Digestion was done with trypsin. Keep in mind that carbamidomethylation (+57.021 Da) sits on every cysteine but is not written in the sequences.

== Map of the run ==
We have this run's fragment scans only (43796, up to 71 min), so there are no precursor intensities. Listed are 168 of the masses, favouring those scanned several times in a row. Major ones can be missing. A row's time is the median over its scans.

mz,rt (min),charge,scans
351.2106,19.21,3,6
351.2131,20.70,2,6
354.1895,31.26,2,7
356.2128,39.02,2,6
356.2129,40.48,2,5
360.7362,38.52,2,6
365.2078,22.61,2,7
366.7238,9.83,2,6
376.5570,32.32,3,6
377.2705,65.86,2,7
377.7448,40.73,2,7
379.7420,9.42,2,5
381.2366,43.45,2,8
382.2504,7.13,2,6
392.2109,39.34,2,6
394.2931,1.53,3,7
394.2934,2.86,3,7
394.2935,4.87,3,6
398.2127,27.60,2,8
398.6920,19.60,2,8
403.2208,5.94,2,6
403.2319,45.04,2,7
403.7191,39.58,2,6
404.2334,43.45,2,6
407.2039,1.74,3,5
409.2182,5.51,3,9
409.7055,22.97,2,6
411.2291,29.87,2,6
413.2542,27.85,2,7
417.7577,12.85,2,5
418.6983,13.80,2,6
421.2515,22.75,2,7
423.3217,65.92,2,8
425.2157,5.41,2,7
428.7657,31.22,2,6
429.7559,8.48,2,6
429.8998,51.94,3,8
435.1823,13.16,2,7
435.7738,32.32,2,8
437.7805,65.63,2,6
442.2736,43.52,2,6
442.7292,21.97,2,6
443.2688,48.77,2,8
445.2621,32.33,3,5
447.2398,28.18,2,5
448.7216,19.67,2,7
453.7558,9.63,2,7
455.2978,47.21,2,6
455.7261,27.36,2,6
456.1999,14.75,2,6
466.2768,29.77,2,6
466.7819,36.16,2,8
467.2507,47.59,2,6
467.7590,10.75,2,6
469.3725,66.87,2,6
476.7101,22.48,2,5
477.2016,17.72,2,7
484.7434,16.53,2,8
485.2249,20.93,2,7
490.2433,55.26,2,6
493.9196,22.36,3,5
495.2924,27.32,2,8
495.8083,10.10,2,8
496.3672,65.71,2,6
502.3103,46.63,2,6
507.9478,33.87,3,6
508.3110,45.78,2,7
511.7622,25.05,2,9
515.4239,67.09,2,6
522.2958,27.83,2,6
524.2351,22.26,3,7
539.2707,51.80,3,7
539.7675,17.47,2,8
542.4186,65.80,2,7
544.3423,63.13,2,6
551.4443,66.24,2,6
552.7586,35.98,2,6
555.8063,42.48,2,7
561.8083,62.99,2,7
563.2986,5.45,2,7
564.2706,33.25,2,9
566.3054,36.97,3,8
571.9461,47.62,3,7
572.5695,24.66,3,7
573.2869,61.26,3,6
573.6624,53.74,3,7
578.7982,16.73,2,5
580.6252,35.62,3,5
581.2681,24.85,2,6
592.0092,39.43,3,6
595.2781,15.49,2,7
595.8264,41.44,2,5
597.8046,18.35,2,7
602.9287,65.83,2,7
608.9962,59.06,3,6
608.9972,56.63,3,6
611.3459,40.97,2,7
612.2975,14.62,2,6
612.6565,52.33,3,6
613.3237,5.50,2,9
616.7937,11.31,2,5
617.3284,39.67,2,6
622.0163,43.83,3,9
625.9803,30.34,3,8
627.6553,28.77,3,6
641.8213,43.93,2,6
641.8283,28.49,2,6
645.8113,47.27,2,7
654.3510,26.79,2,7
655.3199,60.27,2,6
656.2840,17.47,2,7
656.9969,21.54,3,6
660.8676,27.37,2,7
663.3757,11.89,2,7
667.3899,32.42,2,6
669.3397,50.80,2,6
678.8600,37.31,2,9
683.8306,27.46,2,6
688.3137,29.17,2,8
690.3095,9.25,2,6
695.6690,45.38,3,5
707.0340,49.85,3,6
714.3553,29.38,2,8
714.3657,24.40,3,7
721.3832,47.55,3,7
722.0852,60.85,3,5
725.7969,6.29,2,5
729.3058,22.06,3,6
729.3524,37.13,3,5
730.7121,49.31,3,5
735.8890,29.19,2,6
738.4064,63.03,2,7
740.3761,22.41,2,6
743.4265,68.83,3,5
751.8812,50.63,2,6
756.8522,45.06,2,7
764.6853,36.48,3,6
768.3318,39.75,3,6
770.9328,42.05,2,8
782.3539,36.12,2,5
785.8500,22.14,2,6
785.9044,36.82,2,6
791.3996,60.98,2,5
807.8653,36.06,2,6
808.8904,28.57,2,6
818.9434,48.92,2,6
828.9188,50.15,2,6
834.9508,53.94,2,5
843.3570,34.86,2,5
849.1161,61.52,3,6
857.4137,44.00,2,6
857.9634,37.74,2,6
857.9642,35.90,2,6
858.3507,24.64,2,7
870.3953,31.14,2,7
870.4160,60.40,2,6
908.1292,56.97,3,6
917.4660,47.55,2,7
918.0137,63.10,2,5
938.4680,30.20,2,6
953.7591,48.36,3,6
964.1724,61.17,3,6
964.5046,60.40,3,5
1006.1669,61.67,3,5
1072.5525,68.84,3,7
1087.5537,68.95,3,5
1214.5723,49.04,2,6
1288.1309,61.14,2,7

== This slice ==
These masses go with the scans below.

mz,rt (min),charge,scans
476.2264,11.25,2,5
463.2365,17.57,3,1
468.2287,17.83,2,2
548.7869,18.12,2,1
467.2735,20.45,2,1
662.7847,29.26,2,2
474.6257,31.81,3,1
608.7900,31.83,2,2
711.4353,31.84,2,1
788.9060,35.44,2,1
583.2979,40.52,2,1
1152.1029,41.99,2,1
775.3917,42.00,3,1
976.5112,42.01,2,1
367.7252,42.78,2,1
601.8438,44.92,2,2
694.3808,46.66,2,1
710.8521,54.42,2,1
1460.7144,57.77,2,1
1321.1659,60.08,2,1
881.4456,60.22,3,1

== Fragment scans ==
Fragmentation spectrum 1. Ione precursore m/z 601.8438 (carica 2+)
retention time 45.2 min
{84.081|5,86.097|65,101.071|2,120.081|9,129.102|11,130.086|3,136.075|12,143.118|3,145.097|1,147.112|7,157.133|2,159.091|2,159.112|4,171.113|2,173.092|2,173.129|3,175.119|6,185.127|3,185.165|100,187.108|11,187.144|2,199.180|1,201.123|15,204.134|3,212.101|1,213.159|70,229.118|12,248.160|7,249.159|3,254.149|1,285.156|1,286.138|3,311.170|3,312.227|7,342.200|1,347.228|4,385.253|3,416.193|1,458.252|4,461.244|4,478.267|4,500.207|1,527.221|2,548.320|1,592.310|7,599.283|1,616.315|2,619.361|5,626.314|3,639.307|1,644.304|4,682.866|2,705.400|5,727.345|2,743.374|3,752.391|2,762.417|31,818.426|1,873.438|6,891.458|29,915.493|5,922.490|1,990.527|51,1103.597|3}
Peaks accounted for: y1 at 147.112, y2 at 248.160, y3 at 347.228, y4 at 478.267, y5 at 592.310, y6 at 705.400, y7 at 762.417, y8 at 891.458, y9 at 990.527, b2 at 213.159, b3 at 312.227, y1-H2O at 129.102, y1-NH3 at 130.086, y4-NH3 at 461.244, a2 at 185.165, internal GI-CO at 143.118, internal GI at 171.113, internal VT-CO at 173.129, internal VT at 201.123, internal VE at 229.118, internal GIN at 285.156, internal VEG at 286.138, internal IVE at 342.200, internal GINM at 416.193, imm K-NH3 at 84.081, imm L/I at 86.097
Possible peptides: {"VIVEGINMVTK": "confident"}

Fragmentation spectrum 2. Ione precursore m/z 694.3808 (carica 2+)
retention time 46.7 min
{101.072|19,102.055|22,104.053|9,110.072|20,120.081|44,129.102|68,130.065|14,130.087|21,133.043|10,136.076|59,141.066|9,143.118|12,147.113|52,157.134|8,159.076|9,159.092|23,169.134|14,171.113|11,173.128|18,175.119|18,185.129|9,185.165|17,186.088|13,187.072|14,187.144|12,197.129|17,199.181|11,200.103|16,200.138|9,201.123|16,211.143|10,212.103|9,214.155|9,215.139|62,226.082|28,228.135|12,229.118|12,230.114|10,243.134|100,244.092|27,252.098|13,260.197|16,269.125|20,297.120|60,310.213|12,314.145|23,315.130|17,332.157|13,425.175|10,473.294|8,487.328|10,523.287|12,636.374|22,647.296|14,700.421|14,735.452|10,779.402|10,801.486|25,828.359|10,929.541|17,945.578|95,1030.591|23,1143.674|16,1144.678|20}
Peaks accounted for: y1 at 147.113, y4 at 523.287, y5 at 636.374, y6 at 735.452, y8 at 945.578, y8(2+) at 473.294, y10 at 1144.678, b2 at 244.092, b3 at 315.130, y1-H2O at 129.102, y1-NH3 at 130.087, b2-H2O at 226.082, b3-H2O at 297.120, b4-H2O at 425.175, a1 at 102.055, internal PLV at 310.213, internal NAQ at 314.145, imm Q at 101.072, imm Y at 136.076
Possible peptides: {"ENAQPLVLNYVK": "confident"}

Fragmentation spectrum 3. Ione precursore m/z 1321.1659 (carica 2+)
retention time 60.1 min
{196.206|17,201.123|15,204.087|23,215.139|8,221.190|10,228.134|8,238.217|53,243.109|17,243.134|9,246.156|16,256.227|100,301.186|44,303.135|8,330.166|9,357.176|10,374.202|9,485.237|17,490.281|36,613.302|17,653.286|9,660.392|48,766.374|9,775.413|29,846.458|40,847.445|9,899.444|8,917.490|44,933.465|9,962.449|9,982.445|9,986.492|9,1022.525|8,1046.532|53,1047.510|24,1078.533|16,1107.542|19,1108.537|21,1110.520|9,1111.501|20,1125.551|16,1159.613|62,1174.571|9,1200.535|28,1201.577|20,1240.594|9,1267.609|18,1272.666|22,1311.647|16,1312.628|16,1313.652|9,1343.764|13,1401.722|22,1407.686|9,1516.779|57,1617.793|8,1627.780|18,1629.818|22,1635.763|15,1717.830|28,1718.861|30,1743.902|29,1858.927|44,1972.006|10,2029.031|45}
Peaks accounted for: y2 at 246.156, y4 at 490.281, y6 at 660.392, y7 at 775.413, y8 at 846.458, y9 at 917.490, y10 at 1046.532, y11 at 1159.613, y13 at 1401.722, y14 at 1516.779, y16 at 1743.902, y17 at 1858.927, y18 at 1972.006, y19 at 2029.031, b2 at 243.134, b3 at 357.176, b4 at 485.237, b5 at 613.302, b10 at 1125.551, b11 at 1240.594, b6-NH3 at 653.286, b7-NH3 at 766.374, b10-H2O at 1107.542, b10-NH3 at 1108.537, a2 at 215.139, internal NI at 228.134, internal NQ at 243.109
Possible peptides: {"IENQQGIDNIDEIIEAADGIMIAR": "confident"}

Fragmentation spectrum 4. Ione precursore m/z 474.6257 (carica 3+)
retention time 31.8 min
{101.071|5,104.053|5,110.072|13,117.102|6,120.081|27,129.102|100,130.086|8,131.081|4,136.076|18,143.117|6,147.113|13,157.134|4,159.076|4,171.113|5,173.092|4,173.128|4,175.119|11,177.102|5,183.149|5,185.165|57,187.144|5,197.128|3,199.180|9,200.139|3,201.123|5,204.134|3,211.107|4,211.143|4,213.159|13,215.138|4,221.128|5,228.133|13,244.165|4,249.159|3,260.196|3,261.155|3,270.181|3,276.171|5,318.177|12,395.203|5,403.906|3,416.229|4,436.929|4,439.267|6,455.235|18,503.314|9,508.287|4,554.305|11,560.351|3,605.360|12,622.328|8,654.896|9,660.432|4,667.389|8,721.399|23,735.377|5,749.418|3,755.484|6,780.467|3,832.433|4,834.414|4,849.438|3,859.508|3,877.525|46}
Peaks accounted for: y1 at 147.113, y2 at 204.134, y3 at 261.155, y3(2+) at 131.081, y4 at 318.177, y5 at 455.235, y6 at 554.305, y7 at 667.389, y8 at 780.467, y9 at 877.525, y9(2+) at 439.267, y10(2+) at 503.314, y12(2+) at 605.360, y12(3+) at 403.906, y13(2+) at 654.896, y13(3+) at 436.929, b2 at 213.159, b3 at 270.181, b7 at 755.484, y1-H2O at 129.102, y1-NH3 at 130.086, a2 at 185.165, internal PI-CO at 183.149, internal PI at 211.143, internal FK at 276.171, internal PIIVH at 560.351, imm H at 110.072, imm F at 120.081
Possible peptides: {"LVGFKPIIVHGGGK": "confident"}

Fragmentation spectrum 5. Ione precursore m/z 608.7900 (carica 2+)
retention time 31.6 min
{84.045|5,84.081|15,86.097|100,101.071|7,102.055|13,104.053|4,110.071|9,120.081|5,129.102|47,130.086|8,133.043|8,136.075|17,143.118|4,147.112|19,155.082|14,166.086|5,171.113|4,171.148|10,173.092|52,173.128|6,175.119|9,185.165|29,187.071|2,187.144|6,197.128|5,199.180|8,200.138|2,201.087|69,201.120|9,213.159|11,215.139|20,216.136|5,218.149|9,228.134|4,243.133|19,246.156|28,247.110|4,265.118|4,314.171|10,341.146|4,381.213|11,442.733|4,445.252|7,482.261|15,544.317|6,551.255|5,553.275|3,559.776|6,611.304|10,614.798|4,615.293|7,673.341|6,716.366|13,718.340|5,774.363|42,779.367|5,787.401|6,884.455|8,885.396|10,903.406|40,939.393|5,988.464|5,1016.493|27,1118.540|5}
Peaks accounted for: y1 at 147.112, y2 at 218.149, y3 at 381.213, y4 at 482.261, y5 at 611.304, y6 at 774.363, y7 at 903.406, y8 at 1016.493, b2 at 201.087, b3 at 314.171, y1-H2O at 129.102, y1-NH3 at 130.086, y2-H2O at 200.138, y7-H2O at 885.396, a2 at 173.092, internal EI-CO at 215.139, internal EI at 243.133, internal TY-H2O at 247.110, internal TY at 265.118, imm E-H2O at 84.045, imm K-NH3 at 84.081, imm L/I at 86.097, imm E at 102.055, imm Y at 136.075
Possible peptides: {"AEIEYETYAK": "confident"}

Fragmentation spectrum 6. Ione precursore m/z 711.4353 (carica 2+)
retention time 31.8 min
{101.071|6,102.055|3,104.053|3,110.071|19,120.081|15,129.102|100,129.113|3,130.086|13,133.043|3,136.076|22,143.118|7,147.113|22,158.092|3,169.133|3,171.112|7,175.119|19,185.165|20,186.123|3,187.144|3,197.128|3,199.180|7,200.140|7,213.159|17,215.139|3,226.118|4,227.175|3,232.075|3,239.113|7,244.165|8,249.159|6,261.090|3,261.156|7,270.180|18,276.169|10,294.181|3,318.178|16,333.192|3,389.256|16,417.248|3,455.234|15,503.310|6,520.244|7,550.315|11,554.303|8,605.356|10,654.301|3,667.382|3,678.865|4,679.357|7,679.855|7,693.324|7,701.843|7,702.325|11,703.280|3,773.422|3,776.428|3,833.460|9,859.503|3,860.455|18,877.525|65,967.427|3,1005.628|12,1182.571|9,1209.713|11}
Same neutral mass as scan 4, at another charge and at about the same time. Recurring here: scan 4's y3, y4, y5, y6, y7, y9, y10(2+) and y12(2+).
Peaks accounted for: y1 at 147.113, y3 at 261.156, y4 at 318.178, y5 at 455.234, y6 at 554.303, y7 at 667.382, y9 at 877.525, y10 at 1005.628, y10(2+) at 503.310, y12 at 1209.713, y12(2+) at 605.356, b2 at 213.159, b3 at 270.180, b4 at 417.248, y1-H2O at 129.102, y1-NH3 at 130.086, y2-H2O at 186.123, a2 at 185.165, a4 at 389.256, internal II-CO at 199.180, internal II at 227.175, internal FK at 276.169, internal GFK at 333.192, imm H at 110.071, imm F at 120.081
Possible peptides: {"LVGFKPIIVHGGGK": "confident"}

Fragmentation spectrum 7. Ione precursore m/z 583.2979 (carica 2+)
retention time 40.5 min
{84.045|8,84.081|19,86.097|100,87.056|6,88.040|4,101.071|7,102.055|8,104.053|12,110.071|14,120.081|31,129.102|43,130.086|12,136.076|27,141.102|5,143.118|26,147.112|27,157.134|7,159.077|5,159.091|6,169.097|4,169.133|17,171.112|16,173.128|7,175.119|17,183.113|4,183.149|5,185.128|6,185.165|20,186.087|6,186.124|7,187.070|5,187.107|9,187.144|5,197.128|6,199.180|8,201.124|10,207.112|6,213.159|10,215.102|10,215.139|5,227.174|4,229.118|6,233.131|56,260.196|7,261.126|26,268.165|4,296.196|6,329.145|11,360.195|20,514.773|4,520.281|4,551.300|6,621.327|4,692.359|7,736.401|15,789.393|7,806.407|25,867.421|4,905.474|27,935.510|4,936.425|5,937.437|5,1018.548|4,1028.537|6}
Peaks accounted for: y1 at 147.112, y2 at 260.196, y4 at 520.281, y5 at 621.327, y6 at 692.359, y7 at 806.407, y8 at 905.474, b2 at 261.126, b3 at 360.195, y1-H2O at 129.102, y1-NH3 at 130.086, b2-CH4SO at 197.128, b3-CH4SO at 296.196, a2 at 233.131, precursor-CH4SO(2+) at 551.300, internal LV-CO at 185.165, internal NA at 186.087, internal LV at 213.159, imm E-H2O at 84.045, imm K-NH3 at 84.081, imm L/I at 86.097, imm N at 87.056, imm E at 102.055, imm M at 104.053
Possible peptides: {"M[Oxidation]LVNATEMLK": "probable"}

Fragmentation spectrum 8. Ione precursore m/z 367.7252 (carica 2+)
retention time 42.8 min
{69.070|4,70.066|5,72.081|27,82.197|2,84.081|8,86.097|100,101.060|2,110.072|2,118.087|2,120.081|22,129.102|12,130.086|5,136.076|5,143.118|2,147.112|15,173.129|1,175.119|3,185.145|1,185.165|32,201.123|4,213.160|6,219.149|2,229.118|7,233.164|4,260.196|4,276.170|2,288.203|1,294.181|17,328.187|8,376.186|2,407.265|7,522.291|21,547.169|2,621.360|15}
Peaks accounted for: -
Possible peptides: no reliable match

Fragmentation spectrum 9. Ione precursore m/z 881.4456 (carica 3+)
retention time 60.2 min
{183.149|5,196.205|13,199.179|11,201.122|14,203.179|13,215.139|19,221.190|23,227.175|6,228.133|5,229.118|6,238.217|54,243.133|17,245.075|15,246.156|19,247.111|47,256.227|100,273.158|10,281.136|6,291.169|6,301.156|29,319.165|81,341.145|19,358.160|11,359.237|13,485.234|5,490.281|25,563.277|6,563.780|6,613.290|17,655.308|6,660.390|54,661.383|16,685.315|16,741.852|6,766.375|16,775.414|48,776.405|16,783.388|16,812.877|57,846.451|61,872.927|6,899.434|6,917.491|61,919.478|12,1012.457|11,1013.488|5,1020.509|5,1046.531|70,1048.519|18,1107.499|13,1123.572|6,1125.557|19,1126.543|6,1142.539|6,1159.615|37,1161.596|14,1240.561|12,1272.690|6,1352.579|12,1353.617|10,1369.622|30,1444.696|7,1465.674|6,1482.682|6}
Peaks accounted for: y2 at 246.156, y3 at 359.237, y4 at 490.281, y6 at 660.390, y7 at 775.414, y8 at 846.451, y9 at 917.491, y10 at 1046.531, y11 at 1159.615, y12 at 1272.690, b2 at 243.133, b4 at 485.234, b5 at 613.290, b7 at 783.388, b9 at 1012.457, b10 at 1125.557, b11 at 1240.561, b12 at 1369.622, b13 at 1482.682, b7-NH3 at 766.375, b12-NH3 at 1352.579, b13-NH3 at 1465.674, a2 at 215.139, internal II-CO at 199.179, internal ID-CO at 201.122, internal II at 227.175, internal NI at 228.133, internal ID at 229.118, internal DE at 245.075, internal IDE at 358.160
Possible peptides: {"IENQQGIDNIDEIIEAADGIMIAR with an M+1 precursor": "confident"}

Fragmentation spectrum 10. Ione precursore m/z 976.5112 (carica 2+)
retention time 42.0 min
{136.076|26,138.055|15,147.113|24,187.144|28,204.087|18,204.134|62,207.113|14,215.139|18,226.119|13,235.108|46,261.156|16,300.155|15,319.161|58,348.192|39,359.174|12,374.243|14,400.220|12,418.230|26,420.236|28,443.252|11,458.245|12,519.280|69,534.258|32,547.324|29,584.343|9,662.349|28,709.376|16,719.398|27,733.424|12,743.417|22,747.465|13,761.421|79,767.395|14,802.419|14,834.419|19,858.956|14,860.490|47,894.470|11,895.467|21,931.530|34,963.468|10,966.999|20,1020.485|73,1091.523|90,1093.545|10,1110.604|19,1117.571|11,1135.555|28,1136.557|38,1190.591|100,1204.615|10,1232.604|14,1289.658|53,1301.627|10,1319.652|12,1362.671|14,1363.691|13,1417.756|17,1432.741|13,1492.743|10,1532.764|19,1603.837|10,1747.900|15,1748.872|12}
Peaks accounted for: y1 at 147.113, y2 at 204.134, y3 at 319.161, y4 at 418.230, y5 at 519.280, y7 at 719.398, y8 at 834.419, y9 at 963.468, y10 at 1020.485, y11 at 1091.523, y12 at 1190.591, y13 at 1289.658, y14 at 1417.756, y14(2+) at 709.376, y16 at 1603.837, y16(2+) at 802.419, y17(2+) at 858.956, y18(2+) at 894.470, b2 at 235.108, b3 at 348.192, b5 at 534.258, b6 at 662.349, b7 at 761.421, b8 at 860.490, b9 at 931.530, b12 at 1232.604, b13 at 1319.652, b14 at 1432.741, b15(2+) at 767.395, y4-H2O at 400.220, b7-H2O at 743.417, b13-H2O at 1301.627, a2 at 207.113, a7 at 733.424, a12 at 1204.615, precursor-H2O(2+) at 966.999, internal IT-CO at 187.144, internal IT at 215.139, internal LAD at 300.155, imm Y at 136.076
Possible peptides: {"YALADKVVAGEDSITVDGK with an M+1 precursor": "confident"}

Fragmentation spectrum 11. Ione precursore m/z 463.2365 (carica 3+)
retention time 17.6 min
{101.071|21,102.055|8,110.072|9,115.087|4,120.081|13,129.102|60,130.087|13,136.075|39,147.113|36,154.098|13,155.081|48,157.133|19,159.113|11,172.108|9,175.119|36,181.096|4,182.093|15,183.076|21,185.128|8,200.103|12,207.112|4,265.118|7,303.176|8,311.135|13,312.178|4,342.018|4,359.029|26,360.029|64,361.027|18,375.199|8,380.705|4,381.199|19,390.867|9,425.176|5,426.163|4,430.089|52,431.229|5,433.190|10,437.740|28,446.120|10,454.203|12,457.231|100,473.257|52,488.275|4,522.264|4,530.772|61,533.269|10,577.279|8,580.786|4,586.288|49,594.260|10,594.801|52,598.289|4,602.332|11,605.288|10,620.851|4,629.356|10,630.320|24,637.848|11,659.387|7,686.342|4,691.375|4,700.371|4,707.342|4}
Peaks accounted for: y1 at 175.119, y3 at 375.199, y5 at 605.288, y6(2+) at 381.199, y7(2+) at 437.740, y8(2+) at 473.257, y9(2+) at 530.772, y10(2+) at 594.801, y11(2+) at 630.320, b2 at 200.103, y9-NH3(2+) at 522.264, y10-NH3(2+) at 586.288, b2-H2O at 182.093, b2-NH3 at 183.076, b3-NH3 at 311.135, b4-H2O at 425.176, b4-NH3 at 426.163, b11-H2O(2+) at 598.289, a1 at 101.071, a2 at 172.108, precursor-H2O(3+) at 457.231, internal AI-CO at 157.133, internal AI at 185.128, imm E at 102.055
Possible peptides: {"QAQDAIRTEAER": "confident"}

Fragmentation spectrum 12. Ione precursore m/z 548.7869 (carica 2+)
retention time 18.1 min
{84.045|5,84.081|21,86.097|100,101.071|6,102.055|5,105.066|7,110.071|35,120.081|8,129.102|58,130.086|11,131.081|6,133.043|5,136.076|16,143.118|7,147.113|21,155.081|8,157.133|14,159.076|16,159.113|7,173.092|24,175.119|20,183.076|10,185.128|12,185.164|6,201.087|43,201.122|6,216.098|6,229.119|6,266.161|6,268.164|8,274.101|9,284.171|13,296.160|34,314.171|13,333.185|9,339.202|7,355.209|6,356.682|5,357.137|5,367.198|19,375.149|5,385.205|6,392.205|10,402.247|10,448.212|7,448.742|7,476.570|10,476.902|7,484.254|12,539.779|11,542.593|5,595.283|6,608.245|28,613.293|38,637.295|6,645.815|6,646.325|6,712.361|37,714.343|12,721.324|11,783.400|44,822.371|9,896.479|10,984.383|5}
Peaks accounted for: y1 at 147.113, y2 at 284.171, y3 at 355.209, y4 at 484.254, y5 at 613.293, y6 at 712.361, y6(2+) at 356.682, y7 at 783.400, y7(2+) at 392.205, y8 at 896.479, y8(2+) at 448.742, b2 at 201.087, b3 at 314.171, b4 at 385.205, y1-H2O at 129.102, y1-NH3 at 130.086, y2-H2O at 266.161, y5-H2O at 595.283, b2-H2O at 183.076, b3-H2O at 296.160, b4-H2O at 367.198, a1 at 102.055, a2 at 173.092, precursor-H2O(2+) at 539.779, internal AL-CO at 157.133, internal AL at 185.128, internal VE-CO at 201.122, internal VE at 229.119, imm E-H2O at 84.045, imm K-NH3 at 84.081, imm L/I at 86.097, imm H at 110.071
Possible peptides: {"EALAVEEAHK": "confident"}

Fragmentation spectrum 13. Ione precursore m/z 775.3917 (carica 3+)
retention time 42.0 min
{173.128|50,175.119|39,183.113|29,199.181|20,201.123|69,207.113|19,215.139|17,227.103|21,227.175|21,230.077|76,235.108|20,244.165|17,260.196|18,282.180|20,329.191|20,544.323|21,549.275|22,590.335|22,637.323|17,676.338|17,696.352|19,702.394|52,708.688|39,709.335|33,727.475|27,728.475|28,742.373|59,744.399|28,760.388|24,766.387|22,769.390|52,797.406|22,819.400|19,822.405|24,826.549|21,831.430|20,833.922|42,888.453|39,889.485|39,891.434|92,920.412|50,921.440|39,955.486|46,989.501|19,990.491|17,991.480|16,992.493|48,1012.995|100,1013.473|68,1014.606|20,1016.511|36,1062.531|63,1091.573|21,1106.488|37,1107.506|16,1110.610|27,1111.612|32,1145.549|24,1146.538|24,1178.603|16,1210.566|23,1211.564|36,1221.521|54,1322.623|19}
Peaks accounted for: y1 at 175.119, y5 at 544.323, y7 at 744.399, y8 at 831.430, y9 at 888.453, y11 at 1016.511, y17(2+) at 833.922, y18(2+) at 891.434, y19(2+) at 955.486, y20(2+) at 1012.995, y21(2+) at 1062.531, y21(3+) at 708.688, y22(3+) at 742.373, b2 at 201.123, b2-H2O at 183.113, b3-H2O at 282.180, a2 at 173.128, precursor-H2O(3+) at 769.390
Possible peptides: {"VTVDKDSTVIVEGAGSAEAIANR plus a sodium ion in place of a proton (+21.982 Da), site not determined": "probable"}

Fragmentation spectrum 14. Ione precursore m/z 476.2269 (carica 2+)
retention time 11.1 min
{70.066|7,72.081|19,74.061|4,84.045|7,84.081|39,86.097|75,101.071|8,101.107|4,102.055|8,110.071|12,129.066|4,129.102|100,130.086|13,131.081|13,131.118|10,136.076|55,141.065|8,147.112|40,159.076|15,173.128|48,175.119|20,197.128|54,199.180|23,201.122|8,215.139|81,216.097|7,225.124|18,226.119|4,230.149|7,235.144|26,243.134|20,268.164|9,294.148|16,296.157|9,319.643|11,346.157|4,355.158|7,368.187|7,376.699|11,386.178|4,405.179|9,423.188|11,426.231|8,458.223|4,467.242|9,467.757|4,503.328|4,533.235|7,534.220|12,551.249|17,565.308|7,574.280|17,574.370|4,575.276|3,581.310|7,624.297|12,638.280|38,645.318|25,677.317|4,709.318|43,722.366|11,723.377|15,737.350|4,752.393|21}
Peaks accounted for: y1 at 147.112, y2 at 294.148, y3 at 423.188, y4 at 551.249, y5 at 638.280, y5(2+) at 319.643, y6 at 709.318, y6(2+) at 355.158, b2 at 243.134, y1-H2O at 129.102, y1-NH3 at 130.086, y2-CH4SO at 230.149, y3-H2O at 405.179, y4-H2O at 533.235, y4-NH3 at 534.220, y5-CH4SO at 574.280, y6-CH4SO at 645.318, y6-H2O(2+) at 346.157, b2-H2O at 225.124, b3-H2O at 296.157, a1 at 102.055, a2 at 215.139, imm E-H2O at 84.045, imm K-NH3 at 84.081, imm L/I at 86.097, imm Q at 101.071, imm K at 101.107
Possible peptides: {"ELASQEM[Oxidation]K": "confident"}

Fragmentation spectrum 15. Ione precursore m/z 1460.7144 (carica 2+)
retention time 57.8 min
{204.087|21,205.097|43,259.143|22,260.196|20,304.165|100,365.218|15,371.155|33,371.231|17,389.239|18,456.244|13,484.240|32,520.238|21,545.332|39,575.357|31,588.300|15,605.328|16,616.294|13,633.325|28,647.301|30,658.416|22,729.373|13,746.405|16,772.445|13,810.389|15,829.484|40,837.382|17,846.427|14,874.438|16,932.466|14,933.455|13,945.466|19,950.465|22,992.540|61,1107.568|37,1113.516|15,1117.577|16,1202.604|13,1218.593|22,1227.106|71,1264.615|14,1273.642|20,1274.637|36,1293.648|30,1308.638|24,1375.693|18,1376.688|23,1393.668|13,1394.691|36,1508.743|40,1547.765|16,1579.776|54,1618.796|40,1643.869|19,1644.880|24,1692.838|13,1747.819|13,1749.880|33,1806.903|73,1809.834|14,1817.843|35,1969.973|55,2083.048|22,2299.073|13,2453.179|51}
Peaks accounted for: y2 at 260.196, y3 at 389.239, y5 at 545.332, y6 at 658.416, y7 at 772.445, y8 at 829.484, y9 at 992.540, y10 at 1107.568, y11 at 1293.648, y12 at 1394.691, y13 at 1508.743, y14 at 1579.776, y15 at 1692.838, y16 at 1749.880, y17 at 1806.903, y18 at 1969.973, y19 at 2083.048, y23 at 2453.179, y23(2+) at 1227.106, y24(2+) at 1308.638, b2 at 205.097, b3 at 304.165, b8 at 837.382, b9 at 950.465, b10 at 1113.516, y3-H2O at 371.231, y12-H2O at 1376.688, y23-NH3(2+) at 1218.593, b9-H2O at 932.466, b14-H2O at 1393.668, internal PGSE at 371.155, internal PGSEI at 484.240, internal PGSEIY at 647.301
Possible peptides: {"GFVYPGSEIYGGLANTWDYGNLGVELK with an M+1 precursor": "confident"}

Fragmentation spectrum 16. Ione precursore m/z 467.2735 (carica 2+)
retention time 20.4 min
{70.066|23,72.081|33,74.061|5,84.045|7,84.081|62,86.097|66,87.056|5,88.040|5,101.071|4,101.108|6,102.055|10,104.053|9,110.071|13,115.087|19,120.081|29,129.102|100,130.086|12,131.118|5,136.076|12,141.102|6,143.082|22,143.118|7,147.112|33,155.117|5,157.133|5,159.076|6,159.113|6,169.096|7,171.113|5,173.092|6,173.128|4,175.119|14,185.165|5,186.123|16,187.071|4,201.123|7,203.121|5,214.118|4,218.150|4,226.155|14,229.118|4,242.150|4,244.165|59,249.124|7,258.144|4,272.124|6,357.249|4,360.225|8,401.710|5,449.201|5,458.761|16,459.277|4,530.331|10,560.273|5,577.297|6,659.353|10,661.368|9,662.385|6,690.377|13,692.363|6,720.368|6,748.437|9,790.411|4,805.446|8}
Peaks accounted for: y1 at 147.112, y2 at 244.165, y3 at 357.249, y7 at 805.446, b2 at 186.123, b5 at 577.297, b6 at 690.377, y1-H2O at 129.102, y1-NH3 at 130.086, y2-H2O at 226.155, b2-NH3 at 169.096, b5-NH3 at 560.273, a1 at 101.108, a6 at 662.385, precursor-NH3(2+) at 458.761, internal GEYV at 449.201, imm P at 70.066, imm V at 72.081, imm E-H2O at 84.045, imm K-NH3 at 84.081, imm L/I at 86.097, imm E at 102.055, imm Y at 136.076
Possible peptides: {"KGEYVLPK": "confident"}

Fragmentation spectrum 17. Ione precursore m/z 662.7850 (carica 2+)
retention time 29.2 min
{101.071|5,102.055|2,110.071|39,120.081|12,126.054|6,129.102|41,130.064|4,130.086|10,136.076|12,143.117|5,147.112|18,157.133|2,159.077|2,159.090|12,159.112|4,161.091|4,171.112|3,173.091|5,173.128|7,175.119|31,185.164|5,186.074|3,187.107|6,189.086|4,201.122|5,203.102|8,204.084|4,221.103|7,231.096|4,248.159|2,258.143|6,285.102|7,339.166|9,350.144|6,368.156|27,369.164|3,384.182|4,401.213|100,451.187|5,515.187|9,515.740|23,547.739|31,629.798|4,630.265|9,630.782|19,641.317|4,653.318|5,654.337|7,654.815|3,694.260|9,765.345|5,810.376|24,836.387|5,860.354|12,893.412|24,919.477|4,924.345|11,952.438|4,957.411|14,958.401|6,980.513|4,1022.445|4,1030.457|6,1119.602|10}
Peaks accounted for: y1 at 175.119, y3 at 401.213, y6 at 810.376, y7 at 957.411, y8(2+) at 547.739, b2 at 231.096, b3 at 368.156, b4 at 515.187, b7 at 924.345, y3-NH3 at 384.182, y7-CH4SO at 893.412, y8-CH4SO(2+) at 515.740, b3-H2O at 350.144, b7-CH4SO at 860.354, a2 at 203.102, precursor-CH4SO(2+) at 630.782, internal HM[Oxidation] at 285.102, imm E at 102.055, imm H at 110.071, imm F at 120.081
Possible peptides: {"TEHM[Oxidation]FFDPER": "confident"}

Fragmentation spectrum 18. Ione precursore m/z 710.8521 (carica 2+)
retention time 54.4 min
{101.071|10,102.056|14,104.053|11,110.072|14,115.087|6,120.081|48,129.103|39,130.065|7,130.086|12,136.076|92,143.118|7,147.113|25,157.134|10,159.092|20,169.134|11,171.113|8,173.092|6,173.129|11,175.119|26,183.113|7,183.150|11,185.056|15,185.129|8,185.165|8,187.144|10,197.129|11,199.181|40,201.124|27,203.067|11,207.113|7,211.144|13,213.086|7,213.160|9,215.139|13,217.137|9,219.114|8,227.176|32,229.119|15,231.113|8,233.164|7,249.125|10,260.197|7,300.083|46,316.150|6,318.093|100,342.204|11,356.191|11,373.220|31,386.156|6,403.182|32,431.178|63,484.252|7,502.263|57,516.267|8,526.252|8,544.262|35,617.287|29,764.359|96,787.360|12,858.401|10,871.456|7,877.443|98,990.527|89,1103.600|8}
Peaks accounted for: y1 at 175.119, y3 at 373.220, y4 at 502.263, y5 at 617.287, y6 at 764.359, y7 at 877.443, y8 at 990.527, b2 at 203.067, b3 at 318.093, b4 at 431.178, b5 at 544.262, y3-NH3 at 356.191, y4-H2O at 484.252, b2-H2O at 185.056, b3-H2O at 300.083, b5-H2O at 526.252, a4 at 403.182, a5 at 516.267, internal IL-CO at 199.181, internal DI-CO at 201.124, internal IL at 227.176, internal DI at 229.119, internal SDI at 316.150, internal DIL at 342.204, imm E at 102.056, imm F at 120.081
Possible peptides: {"DSDILIFDEPTR": "confident"}

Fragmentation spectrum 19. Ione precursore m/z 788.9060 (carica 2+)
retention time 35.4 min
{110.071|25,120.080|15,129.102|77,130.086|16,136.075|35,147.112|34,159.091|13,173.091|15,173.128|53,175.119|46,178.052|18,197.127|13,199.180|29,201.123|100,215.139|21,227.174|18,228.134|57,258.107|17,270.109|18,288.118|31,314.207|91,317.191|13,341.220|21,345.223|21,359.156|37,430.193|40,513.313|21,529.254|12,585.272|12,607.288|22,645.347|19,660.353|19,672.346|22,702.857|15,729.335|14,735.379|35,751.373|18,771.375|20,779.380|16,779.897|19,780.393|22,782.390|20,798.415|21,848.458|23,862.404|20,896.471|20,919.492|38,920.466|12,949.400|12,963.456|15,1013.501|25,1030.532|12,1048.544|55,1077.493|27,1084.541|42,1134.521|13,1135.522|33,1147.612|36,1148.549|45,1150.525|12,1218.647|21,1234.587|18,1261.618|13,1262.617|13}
Peaks accounted for: y1 at 175.119, y3 at 317.191, y5 at 513.313, y6 at 660.353, y8 at 862.404, y9 at 963.456, y10 at 1077.493, y11 at 1148.549, y12 at 1261.618, y10-CH4SO at 1013.501, y11-CH4SO at 1084.541, precursor-H2O(2+) at 779.897, precursor-NH3(2+) at 780.393, y12+i at 1262.617
Possible peptides: {"TTLIANTSN[Deamidated]M[Oxidation]PVAAR": "probable"}

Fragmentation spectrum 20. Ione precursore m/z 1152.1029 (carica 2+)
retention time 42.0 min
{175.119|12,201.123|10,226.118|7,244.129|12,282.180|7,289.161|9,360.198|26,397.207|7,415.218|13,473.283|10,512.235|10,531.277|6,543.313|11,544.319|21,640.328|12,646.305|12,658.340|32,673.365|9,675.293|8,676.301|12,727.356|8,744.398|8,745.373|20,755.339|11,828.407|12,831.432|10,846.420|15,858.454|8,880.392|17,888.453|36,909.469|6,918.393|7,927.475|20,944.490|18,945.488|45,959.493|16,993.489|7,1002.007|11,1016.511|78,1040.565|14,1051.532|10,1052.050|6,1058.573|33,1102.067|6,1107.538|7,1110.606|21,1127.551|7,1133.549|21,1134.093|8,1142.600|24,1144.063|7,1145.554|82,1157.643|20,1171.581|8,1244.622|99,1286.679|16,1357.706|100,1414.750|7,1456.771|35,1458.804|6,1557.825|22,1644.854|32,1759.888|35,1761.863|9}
Peaks accounted for: y1 at 175.119, y2 at 289.161, y3 at 360.198, y4 at 473.283, y5 at 544.319, y6 at 673.365, y7 at 744.398, y8 at 831.432, y9 at 888.453, y10 at 959.493, y11 at 1016.511, y12 at 1145.554, y13 at 1244.622, y14 at 1357.706, y15 at 1456.771, y16 at 1557.825, y17 at 1644.854, y18 at 1759.888, y19(2+) at 944.490, y20(2+) at 1002.007, y21(2+) at 1051.532, y22(2+) at 1102.067, b2 at 201.123, b4 at 415.218, b5 at 543.313, b6 at 658.340, b7 at 745.373, b8 at 846.420, b9 at 945.488, b10 at 1058.573, b11 at 1157.643, b12 at 1286.679, b14 at 1414.750, y12-H2O at 1127.551, y20-NH3(2+) at 993.489, b3-H2O at 282.180, b4-H2O at 397.207, b6-H2O at 640.328, b7-H2O at 727.356, b8-H2O at 828.407, b9-H2O at 927.475, b10-H2O at 1040.565, precursor-H2O(2+) at 1142.600, internal DK at 244.129
Possible peptides: {"VTVDKDSTVIVEGAGSAEAIANR with an M+1 precursor": "confident"}

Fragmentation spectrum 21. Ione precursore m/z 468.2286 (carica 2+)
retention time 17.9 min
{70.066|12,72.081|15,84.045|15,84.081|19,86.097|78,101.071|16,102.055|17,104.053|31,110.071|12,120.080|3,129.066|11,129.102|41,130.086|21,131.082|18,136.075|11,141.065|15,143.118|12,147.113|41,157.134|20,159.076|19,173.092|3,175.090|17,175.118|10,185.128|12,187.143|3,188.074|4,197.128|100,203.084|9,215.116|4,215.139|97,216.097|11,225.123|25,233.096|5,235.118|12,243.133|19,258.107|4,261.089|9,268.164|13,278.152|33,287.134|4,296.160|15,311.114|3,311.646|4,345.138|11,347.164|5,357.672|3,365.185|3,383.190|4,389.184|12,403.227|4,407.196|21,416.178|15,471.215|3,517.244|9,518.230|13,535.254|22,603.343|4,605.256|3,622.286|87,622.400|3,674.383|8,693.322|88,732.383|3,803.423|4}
Compared with scan 14, the neutral mass is about 16.00 Da lighter. Recurring here: that scan's b2 and y1. Shifted by that mass, divided by the ion's charge: scan 14's y2 to 278.152, y3 to 407.196, y4 to 535.254, y5 to 622.286, y5(2+) to 311.646.
Peaks accounted for: y1 at 147.113, y2 at 278.152, y3 at 407.196, y4 at 535.254, y5 at 622.286, y5(2+) at 311.646, y6 at 693.322, y6(2+) at 347.164, b2 at 243.133, y1-H2O at 129.102, y1-NH3 at 130.086, y3-H2O at 389.184, y4-H2O at 517.244, y4-NH3 at 518.230, y5-NH3 at 605.256, b2-H2O at 225.123, b3-H2O at 296.160, b4-H2O at 383.190, a1 at 102.055, a2 at 215.139, internal AS-CO at 131.082, internal AS-H2O at 141.065, internal LA-CO at 157.134, internal AS at 159.076, internal LA at 185.128, internal SQ at 216.097, internal EM-CO at 233.096, internal QE at 258.107, internal EM at 261.089, internal ASQ at 287.134, internal SQE at 345.138, internal ASQE at 416.178, imm E-H2O at 84.045, imm K-NH3 at 84.081, imm L/I at 86.097, imm Q at 101.071, imm M at 104.053
Possible peptides: {"ELASQEMK": "confident"}

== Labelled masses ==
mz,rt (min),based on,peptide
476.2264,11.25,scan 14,ELASQEM[Oxidation]K
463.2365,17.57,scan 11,QAQDAIRTEAER
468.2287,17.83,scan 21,ELASQEMK
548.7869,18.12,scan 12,EALAVEEAHK
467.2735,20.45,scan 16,KGEYVLPK
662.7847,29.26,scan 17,TEHM[Oxidation]FFDPER
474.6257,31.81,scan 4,LVGFKPIIVHGGGK
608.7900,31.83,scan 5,AEIEYETYAK
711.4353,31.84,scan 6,LVGFKPIIVHGGGK
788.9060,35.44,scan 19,TTLIANTSN[Deamidated]M[Oxidation]PVAAR
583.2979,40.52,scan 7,M[Oxidation]LVNATEMLK
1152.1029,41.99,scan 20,VTVDKDSTVIVEGAGSAEAIANR with an M+1 precursor
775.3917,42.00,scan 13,VTVDKDSTVIVEGAGSAEAIANR with a sodium ion in place of a proton (+21.982 Da); the site is not settled
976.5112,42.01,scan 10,YALADKVVAGEDSITVDGK with an M+1 precursor
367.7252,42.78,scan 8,unknown
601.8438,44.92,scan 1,VIVEGINMVTK
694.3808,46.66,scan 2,ENAQPLVLNYVK
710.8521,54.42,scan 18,DSDILIFDEPTR
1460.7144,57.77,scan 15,GFVYPGSEIYGGLANTWDYGNLGVELK with an M+1 precursor
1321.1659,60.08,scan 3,IENQQGIDNIDEIIEAADGIMIAR
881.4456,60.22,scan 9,IENQQGIDNIDEIIEAADGIMIAR with an M+1 precursor